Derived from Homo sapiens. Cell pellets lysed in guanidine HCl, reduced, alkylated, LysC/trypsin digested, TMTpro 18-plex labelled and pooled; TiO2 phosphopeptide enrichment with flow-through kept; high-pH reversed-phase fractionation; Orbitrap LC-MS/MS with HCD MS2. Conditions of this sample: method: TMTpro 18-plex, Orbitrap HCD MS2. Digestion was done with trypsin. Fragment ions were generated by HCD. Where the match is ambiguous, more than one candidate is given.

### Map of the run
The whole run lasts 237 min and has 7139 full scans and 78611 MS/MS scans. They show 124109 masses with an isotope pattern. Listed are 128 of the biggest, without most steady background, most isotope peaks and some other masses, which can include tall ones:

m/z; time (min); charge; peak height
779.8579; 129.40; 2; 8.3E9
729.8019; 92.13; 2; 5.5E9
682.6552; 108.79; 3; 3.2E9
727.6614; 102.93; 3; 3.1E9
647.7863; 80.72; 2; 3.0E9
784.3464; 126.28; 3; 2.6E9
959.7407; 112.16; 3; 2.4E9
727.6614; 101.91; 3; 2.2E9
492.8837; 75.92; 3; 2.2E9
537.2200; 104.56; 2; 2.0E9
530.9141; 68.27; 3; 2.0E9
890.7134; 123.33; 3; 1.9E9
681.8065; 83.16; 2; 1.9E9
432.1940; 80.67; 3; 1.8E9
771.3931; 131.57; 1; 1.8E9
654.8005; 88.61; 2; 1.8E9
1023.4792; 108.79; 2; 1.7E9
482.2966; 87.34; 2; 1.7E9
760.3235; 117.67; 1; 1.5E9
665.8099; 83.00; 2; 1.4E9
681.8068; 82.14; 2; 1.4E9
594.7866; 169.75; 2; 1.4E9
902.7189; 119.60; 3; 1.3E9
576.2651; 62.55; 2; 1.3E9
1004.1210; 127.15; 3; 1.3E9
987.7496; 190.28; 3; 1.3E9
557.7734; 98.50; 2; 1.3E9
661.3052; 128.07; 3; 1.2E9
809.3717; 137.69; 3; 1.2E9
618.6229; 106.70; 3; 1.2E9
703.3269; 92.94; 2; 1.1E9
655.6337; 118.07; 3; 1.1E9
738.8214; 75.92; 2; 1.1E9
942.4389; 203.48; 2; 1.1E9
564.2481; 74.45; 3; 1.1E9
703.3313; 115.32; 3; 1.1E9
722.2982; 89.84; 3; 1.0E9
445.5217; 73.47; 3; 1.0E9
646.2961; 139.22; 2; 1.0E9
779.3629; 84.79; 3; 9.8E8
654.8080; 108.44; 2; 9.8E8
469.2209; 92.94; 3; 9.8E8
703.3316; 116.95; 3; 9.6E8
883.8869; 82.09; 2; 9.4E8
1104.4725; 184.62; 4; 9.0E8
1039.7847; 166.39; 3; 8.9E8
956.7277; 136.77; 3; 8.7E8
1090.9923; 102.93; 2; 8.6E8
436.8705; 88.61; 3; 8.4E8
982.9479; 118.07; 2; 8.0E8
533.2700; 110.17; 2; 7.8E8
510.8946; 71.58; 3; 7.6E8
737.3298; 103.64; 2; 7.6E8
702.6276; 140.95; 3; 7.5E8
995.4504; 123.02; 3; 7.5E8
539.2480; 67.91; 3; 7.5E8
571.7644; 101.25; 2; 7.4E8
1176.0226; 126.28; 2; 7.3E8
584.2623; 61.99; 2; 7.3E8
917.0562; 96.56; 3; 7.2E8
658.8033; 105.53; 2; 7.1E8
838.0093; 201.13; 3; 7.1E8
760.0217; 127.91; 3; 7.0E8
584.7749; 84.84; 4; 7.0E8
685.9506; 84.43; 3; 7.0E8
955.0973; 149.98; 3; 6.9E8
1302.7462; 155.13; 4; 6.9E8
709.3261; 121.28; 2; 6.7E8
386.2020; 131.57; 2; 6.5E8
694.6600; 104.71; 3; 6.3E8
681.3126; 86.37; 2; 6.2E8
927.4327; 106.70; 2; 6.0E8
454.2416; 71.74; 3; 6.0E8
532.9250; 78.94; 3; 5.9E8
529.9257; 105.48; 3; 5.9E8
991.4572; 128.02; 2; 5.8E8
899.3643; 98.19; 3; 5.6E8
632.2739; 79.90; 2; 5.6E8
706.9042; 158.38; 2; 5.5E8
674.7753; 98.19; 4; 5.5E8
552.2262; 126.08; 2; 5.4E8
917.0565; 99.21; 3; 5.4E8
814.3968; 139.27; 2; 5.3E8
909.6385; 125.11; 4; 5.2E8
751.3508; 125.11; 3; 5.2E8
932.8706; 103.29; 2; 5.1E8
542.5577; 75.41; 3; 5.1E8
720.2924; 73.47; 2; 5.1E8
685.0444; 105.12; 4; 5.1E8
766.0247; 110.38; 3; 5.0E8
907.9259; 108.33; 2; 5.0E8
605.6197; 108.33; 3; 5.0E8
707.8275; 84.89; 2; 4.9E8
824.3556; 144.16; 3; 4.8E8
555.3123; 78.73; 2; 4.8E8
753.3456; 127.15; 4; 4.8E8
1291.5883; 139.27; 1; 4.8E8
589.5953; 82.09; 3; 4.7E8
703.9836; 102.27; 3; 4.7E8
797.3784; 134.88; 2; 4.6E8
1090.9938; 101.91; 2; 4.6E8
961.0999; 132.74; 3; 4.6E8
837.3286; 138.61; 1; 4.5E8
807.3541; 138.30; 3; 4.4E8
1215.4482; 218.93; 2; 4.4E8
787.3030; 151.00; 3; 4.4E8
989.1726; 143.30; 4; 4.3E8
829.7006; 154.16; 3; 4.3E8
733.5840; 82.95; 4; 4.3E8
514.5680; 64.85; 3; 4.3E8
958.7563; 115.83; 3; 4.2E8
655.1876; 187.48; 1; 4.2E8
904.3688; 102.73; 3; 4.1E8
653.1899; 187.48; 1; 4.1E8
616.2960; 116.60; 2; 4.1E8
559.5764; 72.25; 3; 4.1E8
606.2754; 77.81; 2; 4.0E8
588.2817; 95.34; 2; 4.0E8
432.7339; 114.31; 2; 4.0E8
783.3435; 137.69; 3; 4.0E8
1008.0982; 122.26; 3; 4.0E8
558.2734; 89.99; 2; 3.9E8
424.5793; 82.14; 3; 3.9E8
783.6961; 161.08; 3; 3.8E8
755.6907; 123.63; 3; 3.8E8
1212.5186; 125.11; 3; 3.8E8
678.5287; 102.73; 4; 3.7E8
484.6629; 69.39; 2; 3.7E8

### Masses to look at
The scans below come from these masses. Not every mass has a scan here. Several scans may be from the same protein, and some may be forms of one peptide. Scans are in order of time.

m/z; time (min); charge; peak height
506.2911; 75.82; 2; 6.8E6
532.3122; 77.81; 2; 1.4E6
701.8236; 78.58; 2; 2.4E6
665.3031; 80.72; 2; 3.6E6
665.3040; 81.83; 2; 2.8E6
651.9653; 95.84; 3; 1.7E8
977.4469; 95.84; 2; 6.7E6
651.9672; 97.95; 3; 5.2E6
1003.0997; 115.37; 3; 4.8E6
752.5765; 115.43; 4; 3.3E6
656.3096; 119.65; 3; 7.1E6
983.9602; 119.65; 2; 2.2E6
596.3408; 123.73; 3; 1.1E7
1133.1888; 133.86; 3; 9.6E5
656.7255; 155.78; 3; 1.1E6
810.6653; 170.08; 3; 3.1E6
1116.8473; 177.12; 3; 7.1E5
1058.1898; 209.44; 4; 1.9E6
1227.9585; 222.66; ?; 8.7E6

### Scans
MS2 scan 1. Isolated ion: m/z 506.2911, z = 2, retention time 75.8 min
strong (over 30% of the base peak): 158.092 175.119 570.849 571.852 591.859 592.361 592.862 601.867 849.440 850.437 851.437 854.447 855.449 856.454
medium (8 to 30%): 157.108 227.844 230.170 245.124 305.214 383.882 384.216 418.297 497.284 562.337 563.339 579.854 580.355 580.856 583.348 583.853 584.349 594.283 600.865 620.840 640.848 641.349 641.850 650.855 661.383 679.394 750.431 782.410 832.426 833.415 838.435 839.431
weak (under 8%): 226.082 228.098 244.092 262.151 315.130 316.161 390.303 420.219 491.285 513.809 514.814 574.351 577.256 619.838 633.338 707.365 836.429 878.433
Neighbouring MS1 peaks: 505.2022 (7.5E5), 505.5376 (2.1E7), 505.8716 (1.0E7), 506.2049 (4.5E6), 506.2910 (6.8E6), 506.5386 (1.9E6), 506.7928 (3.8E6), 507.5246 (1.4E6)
ID: [TMTpro]-LSSSASR [0.95]
Fragment ions:
  157.108 y1-H2O
  158.092 y1-NH3
  175.119 y1
  245.124 y2-NH3
  262.151 y2
  305.214 whole tag
  316.161 y3-NH3
  390.303 a1
  418.297 b1
  420.219 y4
  497.284 prec-H2O++
  574.351 b3-H2O
  577.256 y6-NH3
  592.361 b3
  594.283 y6
  661.383 b4-H2O
  679.394 b4
  750.431 b5

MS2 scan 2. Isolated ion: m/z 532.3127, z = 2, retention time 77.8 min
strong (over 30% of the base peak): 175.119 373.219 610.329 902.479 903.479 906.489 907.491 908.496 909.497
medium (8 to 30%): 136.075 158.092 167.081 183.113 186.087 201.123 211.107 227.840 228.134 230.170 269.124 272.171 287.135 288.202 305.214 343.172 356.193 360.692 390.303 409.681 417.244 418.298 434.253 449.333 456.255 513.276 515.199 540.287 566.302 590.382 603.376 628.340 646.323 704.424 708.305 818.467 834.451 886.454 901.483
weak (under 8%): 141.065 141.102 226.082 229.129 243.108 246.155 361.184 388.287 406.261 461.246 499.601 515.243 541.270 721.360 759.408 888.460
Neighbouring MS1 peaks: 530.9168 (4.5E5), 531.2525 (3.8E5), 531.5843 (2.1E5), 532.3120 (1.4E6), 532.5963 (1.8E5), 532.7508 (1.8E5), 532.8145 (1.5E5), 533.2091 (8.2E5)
ID: [TMTpro]-IGQTNAR [0.99]
Fragment ions:
  158.092 y1-NH3
  175.119 y1
  229.129 y2-NH3
  246.155 y2
  269.124 internal GQT-H2O
  287.135 internal GQT
  305.214 whole tag
  343.172 y3-NH3
  390.303 a1
  418.298 b1
  461.246 y4
  603.376 b3
  646.323 y6
  704.424 b4
  818.467 b5

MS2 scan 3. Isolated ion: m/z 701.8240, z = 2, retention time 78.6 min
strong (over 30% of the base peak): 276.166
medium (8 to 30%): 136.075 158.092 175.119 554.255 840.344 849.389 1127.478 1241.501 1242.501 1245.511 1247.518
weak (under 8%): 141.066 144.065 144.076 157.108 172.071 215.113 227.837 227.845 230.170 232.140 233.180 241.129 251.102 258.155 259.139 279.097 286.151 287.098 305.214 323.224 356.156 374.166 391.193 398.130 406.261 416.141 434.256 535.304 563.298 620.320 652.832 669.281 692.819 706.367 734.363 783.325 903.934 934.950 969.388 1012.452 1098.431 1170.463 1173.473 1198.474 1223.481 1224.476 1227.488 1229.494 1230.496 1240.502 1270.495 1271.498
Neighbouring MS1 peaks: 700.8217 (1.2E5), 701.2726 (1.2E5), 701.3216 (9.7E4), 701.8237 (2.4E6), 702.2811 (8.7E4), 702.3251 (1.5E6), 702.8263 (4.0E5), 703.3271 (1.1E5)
ID: [TMTpro]-EEGNDYDTR [0.99]
Fragment ions:
  136.075 immonium Y
  144.076 internal GN-CO
  157.108 y1-H2O
  158.092 y1-NH3
  172.071 internal GN
  175.119 y1
  251.102 internal DY-CO
  258.155 y2-H2O
  259.139 y2-NH3
  276.166 y2
  279.097 internal DY
  287.098 internal GND
  305.214 whole tag
  374.166 y3-NH3
  391.193 y3
  406.261 a1
  416.141 internal EGND
  434.256 b1
  535.304 a2
  554.255 y4
  563.298 b2
  620.320 b3
  669.281 y5
  692.819 prec-H2O++
  706.367 a4
  734.363 b4
  783.325 y6
  840.344 y7
  849.389 b5
  969.388 y8
  1012.452 b6
  1127.478 b7

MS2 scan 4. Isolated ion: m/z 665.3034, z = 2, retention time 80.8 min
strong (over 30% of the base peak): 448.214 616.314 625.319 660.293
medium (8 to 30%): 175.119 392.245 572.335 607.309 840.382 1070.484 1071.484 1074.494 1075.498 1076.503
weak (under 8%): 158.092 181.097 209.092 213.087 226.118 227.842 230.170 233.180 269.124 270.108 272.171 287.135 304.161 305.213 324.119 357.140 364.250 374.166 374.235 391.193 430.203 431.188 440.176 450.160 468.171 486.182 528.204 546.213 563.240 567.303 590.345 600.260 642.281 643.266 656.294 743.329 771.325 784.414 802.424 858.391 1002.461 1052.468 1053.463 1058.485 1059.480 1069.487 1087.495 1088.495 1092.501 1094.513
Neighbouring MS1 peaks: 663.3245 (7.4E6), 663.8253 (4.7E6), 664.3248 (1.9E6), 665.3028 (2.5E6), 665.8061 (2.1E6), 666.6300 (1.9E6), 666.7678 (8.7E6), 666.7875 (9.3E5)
ID: [TMTpro]-SPT[Phospho]PDGSER [0.98]
Fragment ions:
  158.092 y1-NH3
  175.119 y1
  213.087 internal PD
  270.108 internal PDG
  287.135 y2-NH3
  304.161 y2
  305.213 whole tag
  357.140 internal PDGS
  364.250 a1
  374.166 y3-NH3
  391.193 y3
  392.245 b1
  430.203 y4-H2O
  431.188 y4-NH3
  448.214 y4
  486.182 internal PDGSE
  546.213 y5-NH3
  563.240 y5
  572.335 b3-H3PO4
  616.314 prec-H3PO4++
  642.281 y6-H2O
  643.266 y6-NH3
  656.294 prec-H2O++
  660.293 y6
  743.329 y7-H3PO4
  784.414 b5-H3PO4
  840.382 y8-H3PO4

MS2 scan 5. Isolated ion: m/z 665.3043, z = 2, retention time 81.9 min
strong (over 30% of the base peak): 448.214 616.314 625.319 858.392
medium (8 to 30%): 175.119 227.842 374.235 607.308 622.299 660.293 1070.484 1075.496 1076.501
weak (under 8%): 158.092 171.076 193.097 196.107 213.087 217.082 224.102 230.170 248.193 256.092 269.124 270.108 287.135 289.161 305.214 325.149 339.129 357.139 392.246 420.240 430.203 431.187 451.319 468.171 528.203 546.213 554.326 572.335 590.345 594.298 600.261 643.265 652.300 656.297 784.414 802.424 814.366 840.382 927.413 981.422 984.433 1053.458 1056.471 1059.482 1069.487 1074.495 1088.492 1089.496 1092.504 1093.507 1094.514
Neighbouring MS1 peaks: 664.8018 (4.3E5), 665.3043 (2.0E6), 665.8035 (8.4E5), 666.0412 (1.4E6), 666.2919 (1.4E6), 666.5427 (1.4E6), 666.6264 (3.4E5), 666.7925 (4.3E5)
Same precursor as scan 4. A modification may sit on another residue here, which would move the fragments between the two sites. The peaks in common include scan 4's y1, y4 and y6.
ID: [TMTpro]-S[Phospho]PTPDGSER [0.95]
Fragment ions:
  158.092 y1-NH3
  175.119 y1
  213.087 internal PD
  217.082 internal SE
  270.108 internal PDG
  287.135 y2-NH3
  305.214 whole tag
  357.139 internal PDGS
  430.203 y4-H2O
  431.187 y4-NH3
  448.214 y4
  546.213 y5-NH3
  572.335 b3-H3PO4
  616.314 prec-H3PO4++
  643.265 y6-NH3
  652.300 b3-H2O
  656.297 prec-H2O++
  660.293 y6
  784.414 b5-H3PO4
  840.382 y8-H2O
  858.392 y8

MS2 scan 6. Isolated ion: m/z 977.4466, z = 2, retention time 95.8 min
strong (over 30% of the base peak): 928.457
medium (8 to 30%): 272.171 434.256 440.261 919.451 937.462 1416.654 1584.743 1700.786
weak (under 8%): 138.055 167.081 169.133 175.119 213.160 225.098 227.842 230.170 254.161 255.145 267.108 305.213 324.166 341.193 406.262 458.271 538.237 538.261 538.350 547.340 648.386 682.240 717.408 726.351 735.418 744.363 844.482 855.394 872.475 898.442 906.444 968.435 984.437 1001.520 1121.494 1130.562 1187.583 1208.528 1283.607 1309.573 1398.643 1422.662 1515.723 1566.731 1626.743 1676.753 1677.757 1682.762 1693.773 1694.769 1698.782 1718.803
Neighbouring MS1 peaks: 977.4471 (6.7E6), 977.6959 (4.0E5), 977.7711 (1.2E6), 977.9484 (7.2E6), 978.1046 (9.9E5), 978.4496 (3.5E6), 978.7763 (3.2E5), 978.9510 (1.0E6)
ID: [TMTpro]-EITSHEEGGGDVS[Phospho]PR [0.99]
Fragment ions:
  175.119 y1
  225.098 internal SH
  254.161 y2-H2O
  255.145 y2-NH3
  267.108 internal HE
  272.171 y2
  305.213 whole tag
  341.193 y3-H3PO4
  406.262 a1
  434.256 b1
  440.261 y4-H3PO4
  538.237 y4
  547.340 b2
  648.386 b3
  717.408 b4-H2O
  726.351 y8-H3PO4
  735.418 b4
  844.482 a5
  855.394 y9-H3PO4
  872.475 b5
  928.457 prec-H3PO4++
  968.435 prec-H2O++
  984.437 y10-H3PO4
  1001.520 b6
  1121.494 y11-H3PO4
  1130.562 b7
  1187.583 b8
  1208.528 y12-H3PO4
  1283.607 b10-H2O
  1309.573 y13-H3PO4
  1398.643 b11-H2O
  1416.654 b11
  1422.662 y14-H3PO4
  1515.723 b12
  1584.743 b13-H3PO4

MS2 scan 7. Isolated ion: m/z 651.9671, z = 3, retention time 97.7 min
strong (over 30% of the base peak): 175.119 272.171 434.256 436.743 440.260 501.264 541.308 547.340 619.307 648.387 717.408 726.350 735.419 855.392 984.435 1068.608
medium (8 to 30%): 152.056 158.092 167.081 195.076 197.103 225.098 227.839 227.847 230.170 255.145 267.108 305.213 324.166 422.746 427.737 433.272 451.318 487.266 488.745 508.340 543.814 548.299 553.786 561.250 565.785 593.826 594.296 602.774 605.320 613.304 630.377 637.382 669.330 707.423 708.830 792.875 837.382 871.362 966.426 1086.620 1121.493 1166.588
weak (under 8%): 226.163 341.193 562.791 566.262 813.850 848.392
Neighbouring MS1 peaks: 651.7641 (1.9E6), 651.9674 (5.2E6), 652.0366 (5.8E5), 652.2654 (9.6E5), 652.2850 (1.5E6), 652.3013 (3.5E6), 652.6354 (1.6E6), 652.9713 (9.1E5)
The same neutral mass as scan 6, at another charge, but 2 min later. Shared peaks include scan 6's b1, b2, b3, b4, y1 and y2.
ID: [TMTpro]-EITSHEEGGGDVS[Phospho]PR [0.99]
Fragment ions:
  158.092 y1-NH3
  175.119 y1
  197.103 internal SH-CO
  225.098 internal SH
  255.145 y2-NH3
  267.108 internal HE
  272.171 y2
  305.213 whole tag
  341.193 y3-H3PO4
  427.737 b5-H2O++
  434.256 b1
  436.743 b5++
  440.260 y4-H3PO4
  501.264 b6++
  547.340 b2
  561.250 y11-H3PO4++
  565.785 b7++
  594.296 b8++
  619.307 prec-H3PO4+++
  630.377 b3-H2O
  648.387 b3
  669.330 y7-H3PO4
  707.423 a4
  708.830 b11++
  717.408 b4-H2O
  726.350 y8-H3PO4
  735.419 b4
  792.875 b13-H3PO4++
  855.392 y9-H3PO4
  984.435 y10-H3PO4
  1121.493 y11-H3PO4

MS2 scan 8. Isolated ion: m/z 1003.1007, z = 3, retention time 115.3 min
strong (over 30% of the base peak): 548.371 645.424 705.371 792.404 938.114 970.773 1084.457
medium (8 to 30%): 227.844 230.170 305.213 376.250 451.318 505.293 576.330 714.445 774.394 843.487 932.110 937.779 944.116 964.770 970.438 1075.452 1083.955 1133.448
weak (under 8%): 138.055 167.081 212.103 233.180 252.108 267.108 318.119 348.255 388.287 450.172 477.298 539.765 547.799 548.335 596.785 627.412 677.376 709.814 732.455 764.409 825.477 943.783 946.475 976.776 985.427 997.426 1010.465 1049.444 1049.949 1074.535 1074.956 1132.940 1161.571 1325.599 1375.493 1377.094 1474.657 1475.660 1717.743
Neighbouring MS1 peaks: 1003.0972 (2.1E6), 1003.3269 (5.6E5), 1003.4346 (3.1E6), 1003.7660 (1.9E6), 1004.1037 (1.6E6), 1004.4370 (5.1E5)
ID: [TMTpro]-AEAESPGGASES[Phospho]DQDGGHES[Phospho]PPK[TMTpro] [0.90]; [TMTpro]-AEAESPGGAS[Phospho]ESDQDGGHES[Phospho]PPK[TMTpro] [0.05]
Positional isomers that this scan does not fully resolve.
Fragment ions, assuming the first:
  212.103 internal PGG
  252.108 internal GGH
  267.108 internal HE
  305.213 whole tag
  348.255 a1
  376.250 b1
  451.318 y1
  477.298 a2
  505.293 b2
  539.765 y6++
  547.799 y8-H3PO4++
  548.335 a3
  548.371 y2
  576.330 b3
  596.785 y8++
  627.412 y3-H2O
  645.424 y3
  677.376 a4
  705.371 b4
  709.814 y10-NH3++
  714.445 y4-H3PO4
  764.409 a5
  774.394 b5-H2O
  792.404 b5
  843.487 y5-H3PO4
  946.475 b7
  970.438 prec-H3PO4+++
  997.426 prec-NH3+++
  1049.444 b19-H3PO4++
  1049.949 b19-H3PO4++ isotope
  1074.535 b9
  1132.940 b20-H3PO4++
  1133.448 b20-H3PO4++ isotope
  1161.571 b10
  1474.657 b13-H3PO4
  1475.660 b13-H3PO4 isotope
  1717.743 b15-H3PO4

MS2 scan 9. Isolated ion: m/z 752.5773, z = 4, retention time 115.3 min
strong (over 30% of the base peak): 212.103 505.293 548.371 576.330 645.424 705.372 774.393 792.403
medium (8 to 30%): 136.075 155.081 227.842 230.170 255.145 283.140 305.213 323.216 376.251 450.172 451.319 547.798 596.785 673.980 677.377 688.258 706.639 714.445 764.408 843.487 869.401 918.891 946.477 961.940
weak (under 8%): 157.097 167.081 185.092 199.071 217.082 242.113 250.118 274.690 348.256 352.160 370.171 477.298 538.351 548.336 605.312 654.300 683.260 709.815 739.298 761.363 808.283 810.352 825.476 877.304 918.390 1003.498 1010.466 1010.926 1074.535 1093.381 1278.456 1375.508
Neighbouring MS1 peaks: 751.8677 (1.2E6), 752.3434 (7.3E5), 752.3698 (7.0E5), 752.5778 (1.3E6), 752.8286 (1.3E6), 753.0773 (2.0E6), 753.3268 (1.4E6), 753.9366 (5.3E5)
Same neutral mass as scan 8, in a different charge state and at about the same time. Shared peaks include that scan's b4, b5, b7, b9, y1, y2, y3 and y8++.
ID: [TMTpro]-AEAESPGGASES[Phospho]DQDGGHES[Phospho]PPK[TMTpro] [0.90]; [TMTpro]-AEAESPGGAS[Phospho]ESDQDGGHES[Phospho]PPK[TMTpro] [0.10]
Positional isomers that this scan does not fully resolve.
Fragment ions, assuming the first:
  155.081 internal PG
  157.097 internal SP-CO
  167.081 internal SP-H2O
  185.092 internal SP
  199.071 internal ES-H2O
  212.103 internal PGG
  217.082 internal ES
  242.113 internal SPG
  274.690 y2++
  283.140 internal PGGA
  305.213 whole tag
  323.216 y3++
  348.256 a1
  370.171 internal PGGAS
  376.251 b1
  451.319 y1
  477.298 a2
  505.293 b2
  547.798 y8-H3PO4++
  548.336 a3
  548.371 y2
  576.330 b3
  596.785 y8++
  605.312 y9-H3PO4++
  645.424 y3
  654.300 y9++
  677.377 a4
  705.372 b4
  709.815 y10-NH3++
  714.445 y4-H3PO4
  739.298 y18+++
  764.408 a5
  774.393 b5-H2O
  792.403 b5
  810.352 y12-H3PO4++
  843.487 y5-H3PO4
  918.390 y14-H3PO4++
  918.891 y14-H3PO4++ isotope
  946.477 b7
  1003.498 b8
  1010.926 y17-H3PO4++
  1074.535 b9

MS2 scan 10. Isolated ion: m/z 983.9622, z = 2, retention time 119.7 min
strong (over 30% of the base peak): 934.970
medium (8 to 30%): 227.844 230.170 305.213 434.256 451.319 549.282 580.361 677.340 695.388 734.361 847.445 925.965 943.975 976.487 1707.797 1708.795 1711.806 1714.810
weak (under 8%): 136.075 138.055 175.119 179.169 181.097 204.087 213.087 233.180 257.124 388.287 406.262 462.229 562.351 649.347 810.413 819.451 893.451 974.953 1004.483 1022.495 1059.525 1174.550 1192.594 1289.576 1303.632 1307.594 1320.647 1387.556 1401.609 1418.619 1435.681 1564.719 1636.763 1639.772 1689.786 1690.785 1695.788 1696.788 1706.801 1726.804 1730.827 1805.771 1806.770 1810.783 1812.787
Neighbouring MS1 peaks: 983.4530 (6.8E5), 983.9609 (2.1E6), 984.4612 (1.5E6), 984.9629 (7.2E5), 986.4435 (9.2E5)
ID: [TMTpro]-EDQGIET[Phospho]DDEK[TMTpro] [0.99]
Fragment ions:
  305.213 whole tag
  406.262 a1
  434.256 b1
  451.319 y1
  549.282 b2
  562.351 y2-H2O
  580.361 y2
  649.347 a3
  677.340 b3
  695.388 y3
  734.361 b4
  810.413 y4
  819.451 a5
  847.445 b5
  893.451 y5-H3PO4
  934.970 prec-H3PO4++
  974.953 prec-H2O++
  976.487 b6
  1022.495 y6-H3PO4
  1059.525 b7-H3PO4
  1174.550 b8-H3PO4
  1192.594 y8-H3PO4
  1289.576 b9-H3PO4
  1320.647 y9-H3PO4
  1387.556 b9
  1401.609 y9-NH3
  1435.681 y10-H3PO4

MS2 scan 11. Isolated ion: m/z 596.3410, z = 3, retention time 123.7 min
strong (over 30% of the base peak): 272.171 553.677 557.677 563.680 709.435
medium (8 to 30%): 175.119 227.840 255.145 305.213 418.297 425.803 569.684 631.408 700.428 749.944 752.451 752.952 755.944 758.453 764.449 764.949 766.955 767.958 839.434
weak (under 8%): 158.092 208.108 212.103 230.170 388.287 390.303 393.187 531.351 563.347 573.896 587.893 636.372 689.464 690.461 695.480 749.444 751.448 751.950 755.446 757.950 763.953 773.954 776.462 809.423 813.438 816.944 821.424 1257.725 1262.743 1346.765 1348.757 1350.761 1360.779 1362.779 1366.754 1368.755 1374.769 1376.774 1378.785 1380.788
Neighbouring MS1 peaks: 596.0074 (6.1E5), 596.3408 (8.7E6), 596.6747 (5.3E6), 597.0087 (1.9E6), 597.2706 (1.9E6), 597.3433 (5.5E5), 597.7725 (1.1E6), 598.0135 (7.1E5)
ID: [TMTpro]-IK[TMTpro]PNLSSS[Phospho]PR [0.95]
Fragment ions:
  158.092 y1-NH3
  175.119 y1
  212.103 internal PN
  255.145 y2-NH3
  272.171 y2
  305.213 whole tag
  390.303 a1
  418.297 b1
  425.803 b2++
  531.351 b4++
  563.680 prec-H3PO4+++
  587.893 b5++
  631.408 b6++
  636.372 y9-H3PO4++
  709.435 b8-H3PO4++
  839.434 y8-H3PO4

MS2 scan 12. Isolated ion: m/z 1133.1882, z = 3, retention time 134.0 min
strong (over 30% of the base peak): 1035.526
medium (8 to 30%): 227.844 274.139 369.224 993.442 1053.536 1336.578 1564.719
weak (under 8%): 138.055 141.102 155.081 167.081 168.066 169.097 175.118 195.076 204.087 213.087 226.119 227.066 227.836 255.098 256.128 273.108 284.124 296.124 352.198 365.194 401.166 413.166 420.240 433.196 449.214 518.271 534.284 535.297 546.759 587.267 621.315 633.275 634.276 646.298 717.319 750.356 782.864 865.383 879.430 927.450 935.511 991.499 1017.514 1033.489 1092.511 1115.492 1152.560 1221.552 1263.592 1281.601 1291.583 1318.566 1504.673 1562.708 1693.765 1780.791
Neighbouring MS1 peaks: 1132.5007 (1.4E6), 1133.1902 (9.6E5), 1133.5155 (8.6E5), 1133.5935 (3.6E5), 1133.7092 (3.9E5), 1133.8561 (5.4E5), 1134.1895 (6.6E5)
ID: [TMTpro]-DGGSEDQVEDPALSEPGEEPQRPSPSEPGT [0.99]
Fragment ions:
  256.128 y3-H2O
  274.139 y3
  284.124 internal DPA
  401.166 internal SPSE
  413.166 internal EDPA
  420.240 b1
  534.284 b3
  587.267 y6
  621.315 b4
  750.356 b5
  782.864 y15++
  865.383 b6
  927.450 y9
  993.442 b7
  1092.511 b8
  1152.560 y11
  1221.552 b9
  1263.592 y12-H2O
  1281.601 y12
  1318.566 b10-H2O
  1336.578 b10
  1504.673 b12
  1562.708 b27++
  1564.719 y15
  1693.765 y16
  1780.791 y17

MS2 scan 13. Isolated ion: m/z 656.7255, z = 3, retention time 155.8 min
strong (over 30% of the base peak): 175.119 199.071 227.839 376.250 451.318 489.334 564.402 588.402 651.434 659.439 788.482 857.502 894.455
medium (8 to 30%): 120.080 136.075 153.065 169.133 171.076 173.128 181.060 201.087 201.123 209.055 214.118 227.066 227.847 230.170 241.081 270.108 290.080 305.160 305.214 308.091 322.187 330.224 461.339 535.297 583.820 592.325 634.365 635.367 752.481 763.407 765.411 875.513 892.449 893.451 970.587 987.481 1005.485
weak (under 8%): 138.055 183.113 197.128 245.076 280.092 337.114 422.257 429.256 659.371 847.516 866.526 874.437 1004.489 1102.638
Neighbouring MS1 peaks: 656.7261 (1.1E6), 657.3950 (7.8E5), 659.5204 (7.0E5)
ID: [TMTpro]-AIVAESLNNTSIK[TMTpro] [0.99]
Fragment ions:
  173.128 internal SL-CO
  183.113 internal SL-H2O
  201.087 internal AE
  201.123 internal SL
  305.214 whole tag
  376.250 b1
  451.318 y1
  461.339 a2
  489.334 b2
  564.402 y2
  588.402 b3
  651.434 y3
  659.439 b4
  752.481 y4
  788.482 b5
  847.516 a6
  857.502 b6-H2O
  866.526 y5
  875.513 b6
  970.587 b7-H2O
  1102.638 b8

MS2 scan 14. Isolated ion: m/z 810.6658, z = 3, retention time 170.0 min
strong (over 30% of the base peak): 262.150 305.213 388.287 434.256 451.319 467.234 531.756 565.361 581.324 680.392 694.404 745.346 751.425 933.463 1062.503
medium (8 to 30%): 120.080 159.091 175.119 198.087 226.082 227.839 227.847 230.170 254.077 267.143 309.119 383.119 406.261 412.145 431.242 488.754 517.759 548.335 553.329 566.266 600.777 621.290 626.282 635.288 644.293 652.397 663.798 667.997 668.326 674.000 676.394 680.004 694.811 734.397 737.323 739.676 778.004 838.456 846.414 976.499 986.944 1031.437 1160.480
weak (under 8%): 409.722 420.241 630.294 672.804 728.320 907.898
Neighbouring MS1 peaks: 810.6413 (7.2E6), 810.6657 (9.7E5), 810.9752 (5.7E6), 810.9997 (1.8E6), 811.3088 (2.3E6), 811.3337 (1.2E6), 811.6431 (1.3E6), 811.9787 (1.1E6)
ID: [TMTpro]-DELS[Phospho]DWS[Phospho]LAGEDDRDSR [0.90]
Fragment ions:
  159.091 immonium W
  175.119 y1
  262.150 y2
  267.143 y4++
  305.213 whole tag
  420.241 b1
  630.294 y5-H2O
  694.811 y12-H3PO4++
  778.004 prec-H3PO4+++
  846.414 b5-H3PO4

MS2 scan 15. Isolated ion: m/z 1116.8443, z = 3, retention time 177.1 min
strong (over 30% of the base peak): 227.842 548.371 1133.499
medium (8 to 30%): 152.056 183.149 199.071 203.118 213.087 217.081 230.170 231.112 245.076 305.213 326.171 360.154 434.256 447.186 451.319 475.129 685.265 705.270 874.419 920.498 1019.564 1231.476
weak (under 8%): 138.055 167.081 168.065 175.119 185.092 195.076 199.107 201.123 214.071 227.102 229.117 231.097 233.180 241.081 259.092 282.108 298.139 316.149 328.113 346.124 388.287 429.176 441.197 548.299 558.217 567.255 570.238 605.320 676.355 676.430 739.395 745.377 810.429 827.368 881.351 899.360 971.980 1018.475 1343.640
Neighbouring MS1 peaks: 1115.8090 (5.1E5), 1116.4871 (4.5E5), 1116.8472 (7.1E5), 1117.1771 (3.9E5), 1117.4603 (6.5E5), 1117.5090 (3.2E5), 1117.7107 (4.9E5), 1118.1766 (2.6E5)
ID: [TMTpro]-ENGAS[Phospho]ESGDPLDEDDVDTVVDEQPK[TMTpro] [0.75]; [TMTpro]-ENGASES[Phospho]GDPLDEDDVDTVVDEQPK[TMTpro] [0.25]
Positional isomers that this scan does not fully resolve.
Fragment ions, assuming the first:
  185.092 internal DP-CO
  199.071 internal ES-H2O
  201.123 internal TV
  213.087 internal DP
  217.081 internal ES
  229.117 internal LD
  245.076 internal DE
  298.139 internal VDT-H2O
  305.213 whole tag
  316.149 internal VDT
  326.171 internal DPL
  434.256 b1
  441.197 internal DPLD
  451.319 y1
  475.129 internal DEDD
  548.299 b2
  548.371 y2
  570.238 internal PLDED
  605.320 b3
  676.355 b4
  676.430 y3
  685.265 internal PLDEDD
  745.377 b5-H3PO4
  874.419 b6-H3PO4
  920.498 y5
  1018.475 b8-H3PO4
  1019.564 y6
  1133.499 b9-H3PO4
  1231.476 b9
  1343.640 b11-H3PO4

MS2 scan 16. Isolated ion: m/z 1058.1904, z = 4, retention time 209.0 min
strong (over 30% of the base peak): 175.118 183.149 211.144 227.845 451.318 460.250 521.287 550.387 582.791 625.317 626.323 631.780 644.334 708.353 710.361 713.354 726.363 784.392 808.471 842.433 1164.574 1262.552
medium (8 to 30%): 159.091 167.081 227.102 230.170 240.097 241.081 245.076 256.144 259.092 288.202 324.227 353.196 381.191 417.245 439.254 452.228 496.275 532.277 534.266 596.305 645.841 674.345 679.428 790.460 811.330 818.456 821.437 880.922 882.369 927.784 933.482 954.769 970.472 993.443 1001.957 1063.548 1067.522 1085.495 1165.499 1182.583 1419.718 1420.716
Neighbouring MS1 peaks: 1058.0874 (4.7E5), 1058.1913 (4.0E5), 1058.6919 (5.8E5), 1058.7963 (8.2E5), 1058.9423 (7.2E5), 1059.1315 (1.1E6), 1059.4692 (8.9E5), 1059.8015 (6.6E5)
ID: [TMTpro]-FRENPDQVEPEDGS[Phospho]DVS[Phospho]PGPNS[Phospho]EDS[Phospho]IEEVK[TMTpro] [0.70]; something else [0.30]
Fragment ions:
  451.318 y1
  532.277 b6++
  550.387 y2
  596.305 b7++
  645.841 b8++
  679.428 y3
  710.361 b9++
  790.460 y4-H2O
  808.471 y4
  880.922 b12++
  1063.548 b6
  1419.718 b9
  1420.716 b9 isotope

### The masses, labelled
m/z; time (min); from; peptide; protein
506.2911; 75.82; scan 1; [TMTpro]-LSSSASR; YTHDC1
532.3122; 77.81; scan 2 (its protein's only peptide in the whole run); [TMTpro]-IGQTNAR; CPD (rests on one peptide)
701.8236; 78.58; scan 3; [TMTpro]-EEGNDYDTR; YTHDC1
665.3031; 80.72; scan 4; [TMTpro]-SPT[Phospho]PDGSER; YTHDC1
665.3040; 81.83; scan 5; [TMTpro]-S[Phospho]PTPDGSER; YTHDC1
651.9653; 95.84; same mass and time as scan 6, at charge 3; [TMTpro]-EITSHEEGGGDVS[Phospho]PR; LCOR
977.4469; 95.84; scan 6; [TMTpro]-EITSHEEGGGDVS[Phospho]PR; LCOR
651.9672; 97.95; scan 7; [TMTpro]-EITSHEEGGGDVS[Phospho]PR; LCOR
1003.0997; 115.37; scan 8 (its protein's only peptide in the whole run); [TMTpro]-AEAESPGGASES[Phospho]DQDGGHES[Phospho]PPK[TMTpro] (site uncertain); PNMA8A (rests on one peptide)
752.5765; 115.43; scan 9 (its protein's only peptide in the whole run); [TMTpro]-AEAESPGGASES[Phospho]DQDGGHES[Phospho]PPK[TMTpro] (site uncertain); PNMA8A (rests on one peptide)
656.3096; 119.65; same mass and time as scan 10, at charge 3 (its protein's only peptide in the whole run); [TMTpro]-EDQGIET[Phospho]DDEK[TMTpro]; RABGAP1L (rests on one peptide)
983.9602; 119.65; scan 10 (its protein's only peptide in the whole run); [TMTpro]-EDQGIET[Phospho]DDEK[TMTpro]; RABGAP1L (rests on one peptide)
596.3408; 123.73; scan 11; [TMTpro]-IK[TMTpro]PNLSSS[Phospho]PR; LCOR
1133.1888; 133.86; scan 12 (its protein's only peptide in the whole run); [TMTpro]-DGGSEDQVEDPALSEPGEEPQRPSPSEPGT; PPP1R1B (rests on one peptide)
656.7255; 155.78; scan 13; [TMTpro]-AIVAESLNNTSIK[TMTpro]; RFC1
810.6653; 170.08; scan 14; [TMTpro]-DELS[Phospho]DWS[Phospho]LAGEDDRDSR; FXR1
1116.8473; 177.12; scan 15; [TMTpro]-ENGAS[Phospho]ESGDPLDEDDVDTVVDEQPK[TMTpro] (site uncertain); LCOR
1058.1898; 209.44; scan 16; [TMTpro]-FRENPDQVEPEDGS[Phospho]DVS[Phospho]PGPNS[Phospho]EDS[Phospho]IEEVK[TMTpro] (uncertain); LCOR, if the peptide is right
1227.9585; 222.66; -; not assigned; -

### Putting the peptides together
- Scans 1, 3, 4 and 5: 3 peptides of YTH domain-containing protein 1 (YTHDC1, Q96MU7). These scans cover residues 117-123, 146-154 and 259-267 of its 727 residues.
- Scans 6, 7, 11 and 15: 3 peptides of Isoform 3 of Ligand-dependent corepressor (LCOR, Q96JN0-3). These scans cover residues 571-585, 598-607 and 1073-1097 of its 1557 residues. Scan 16 may belong here too.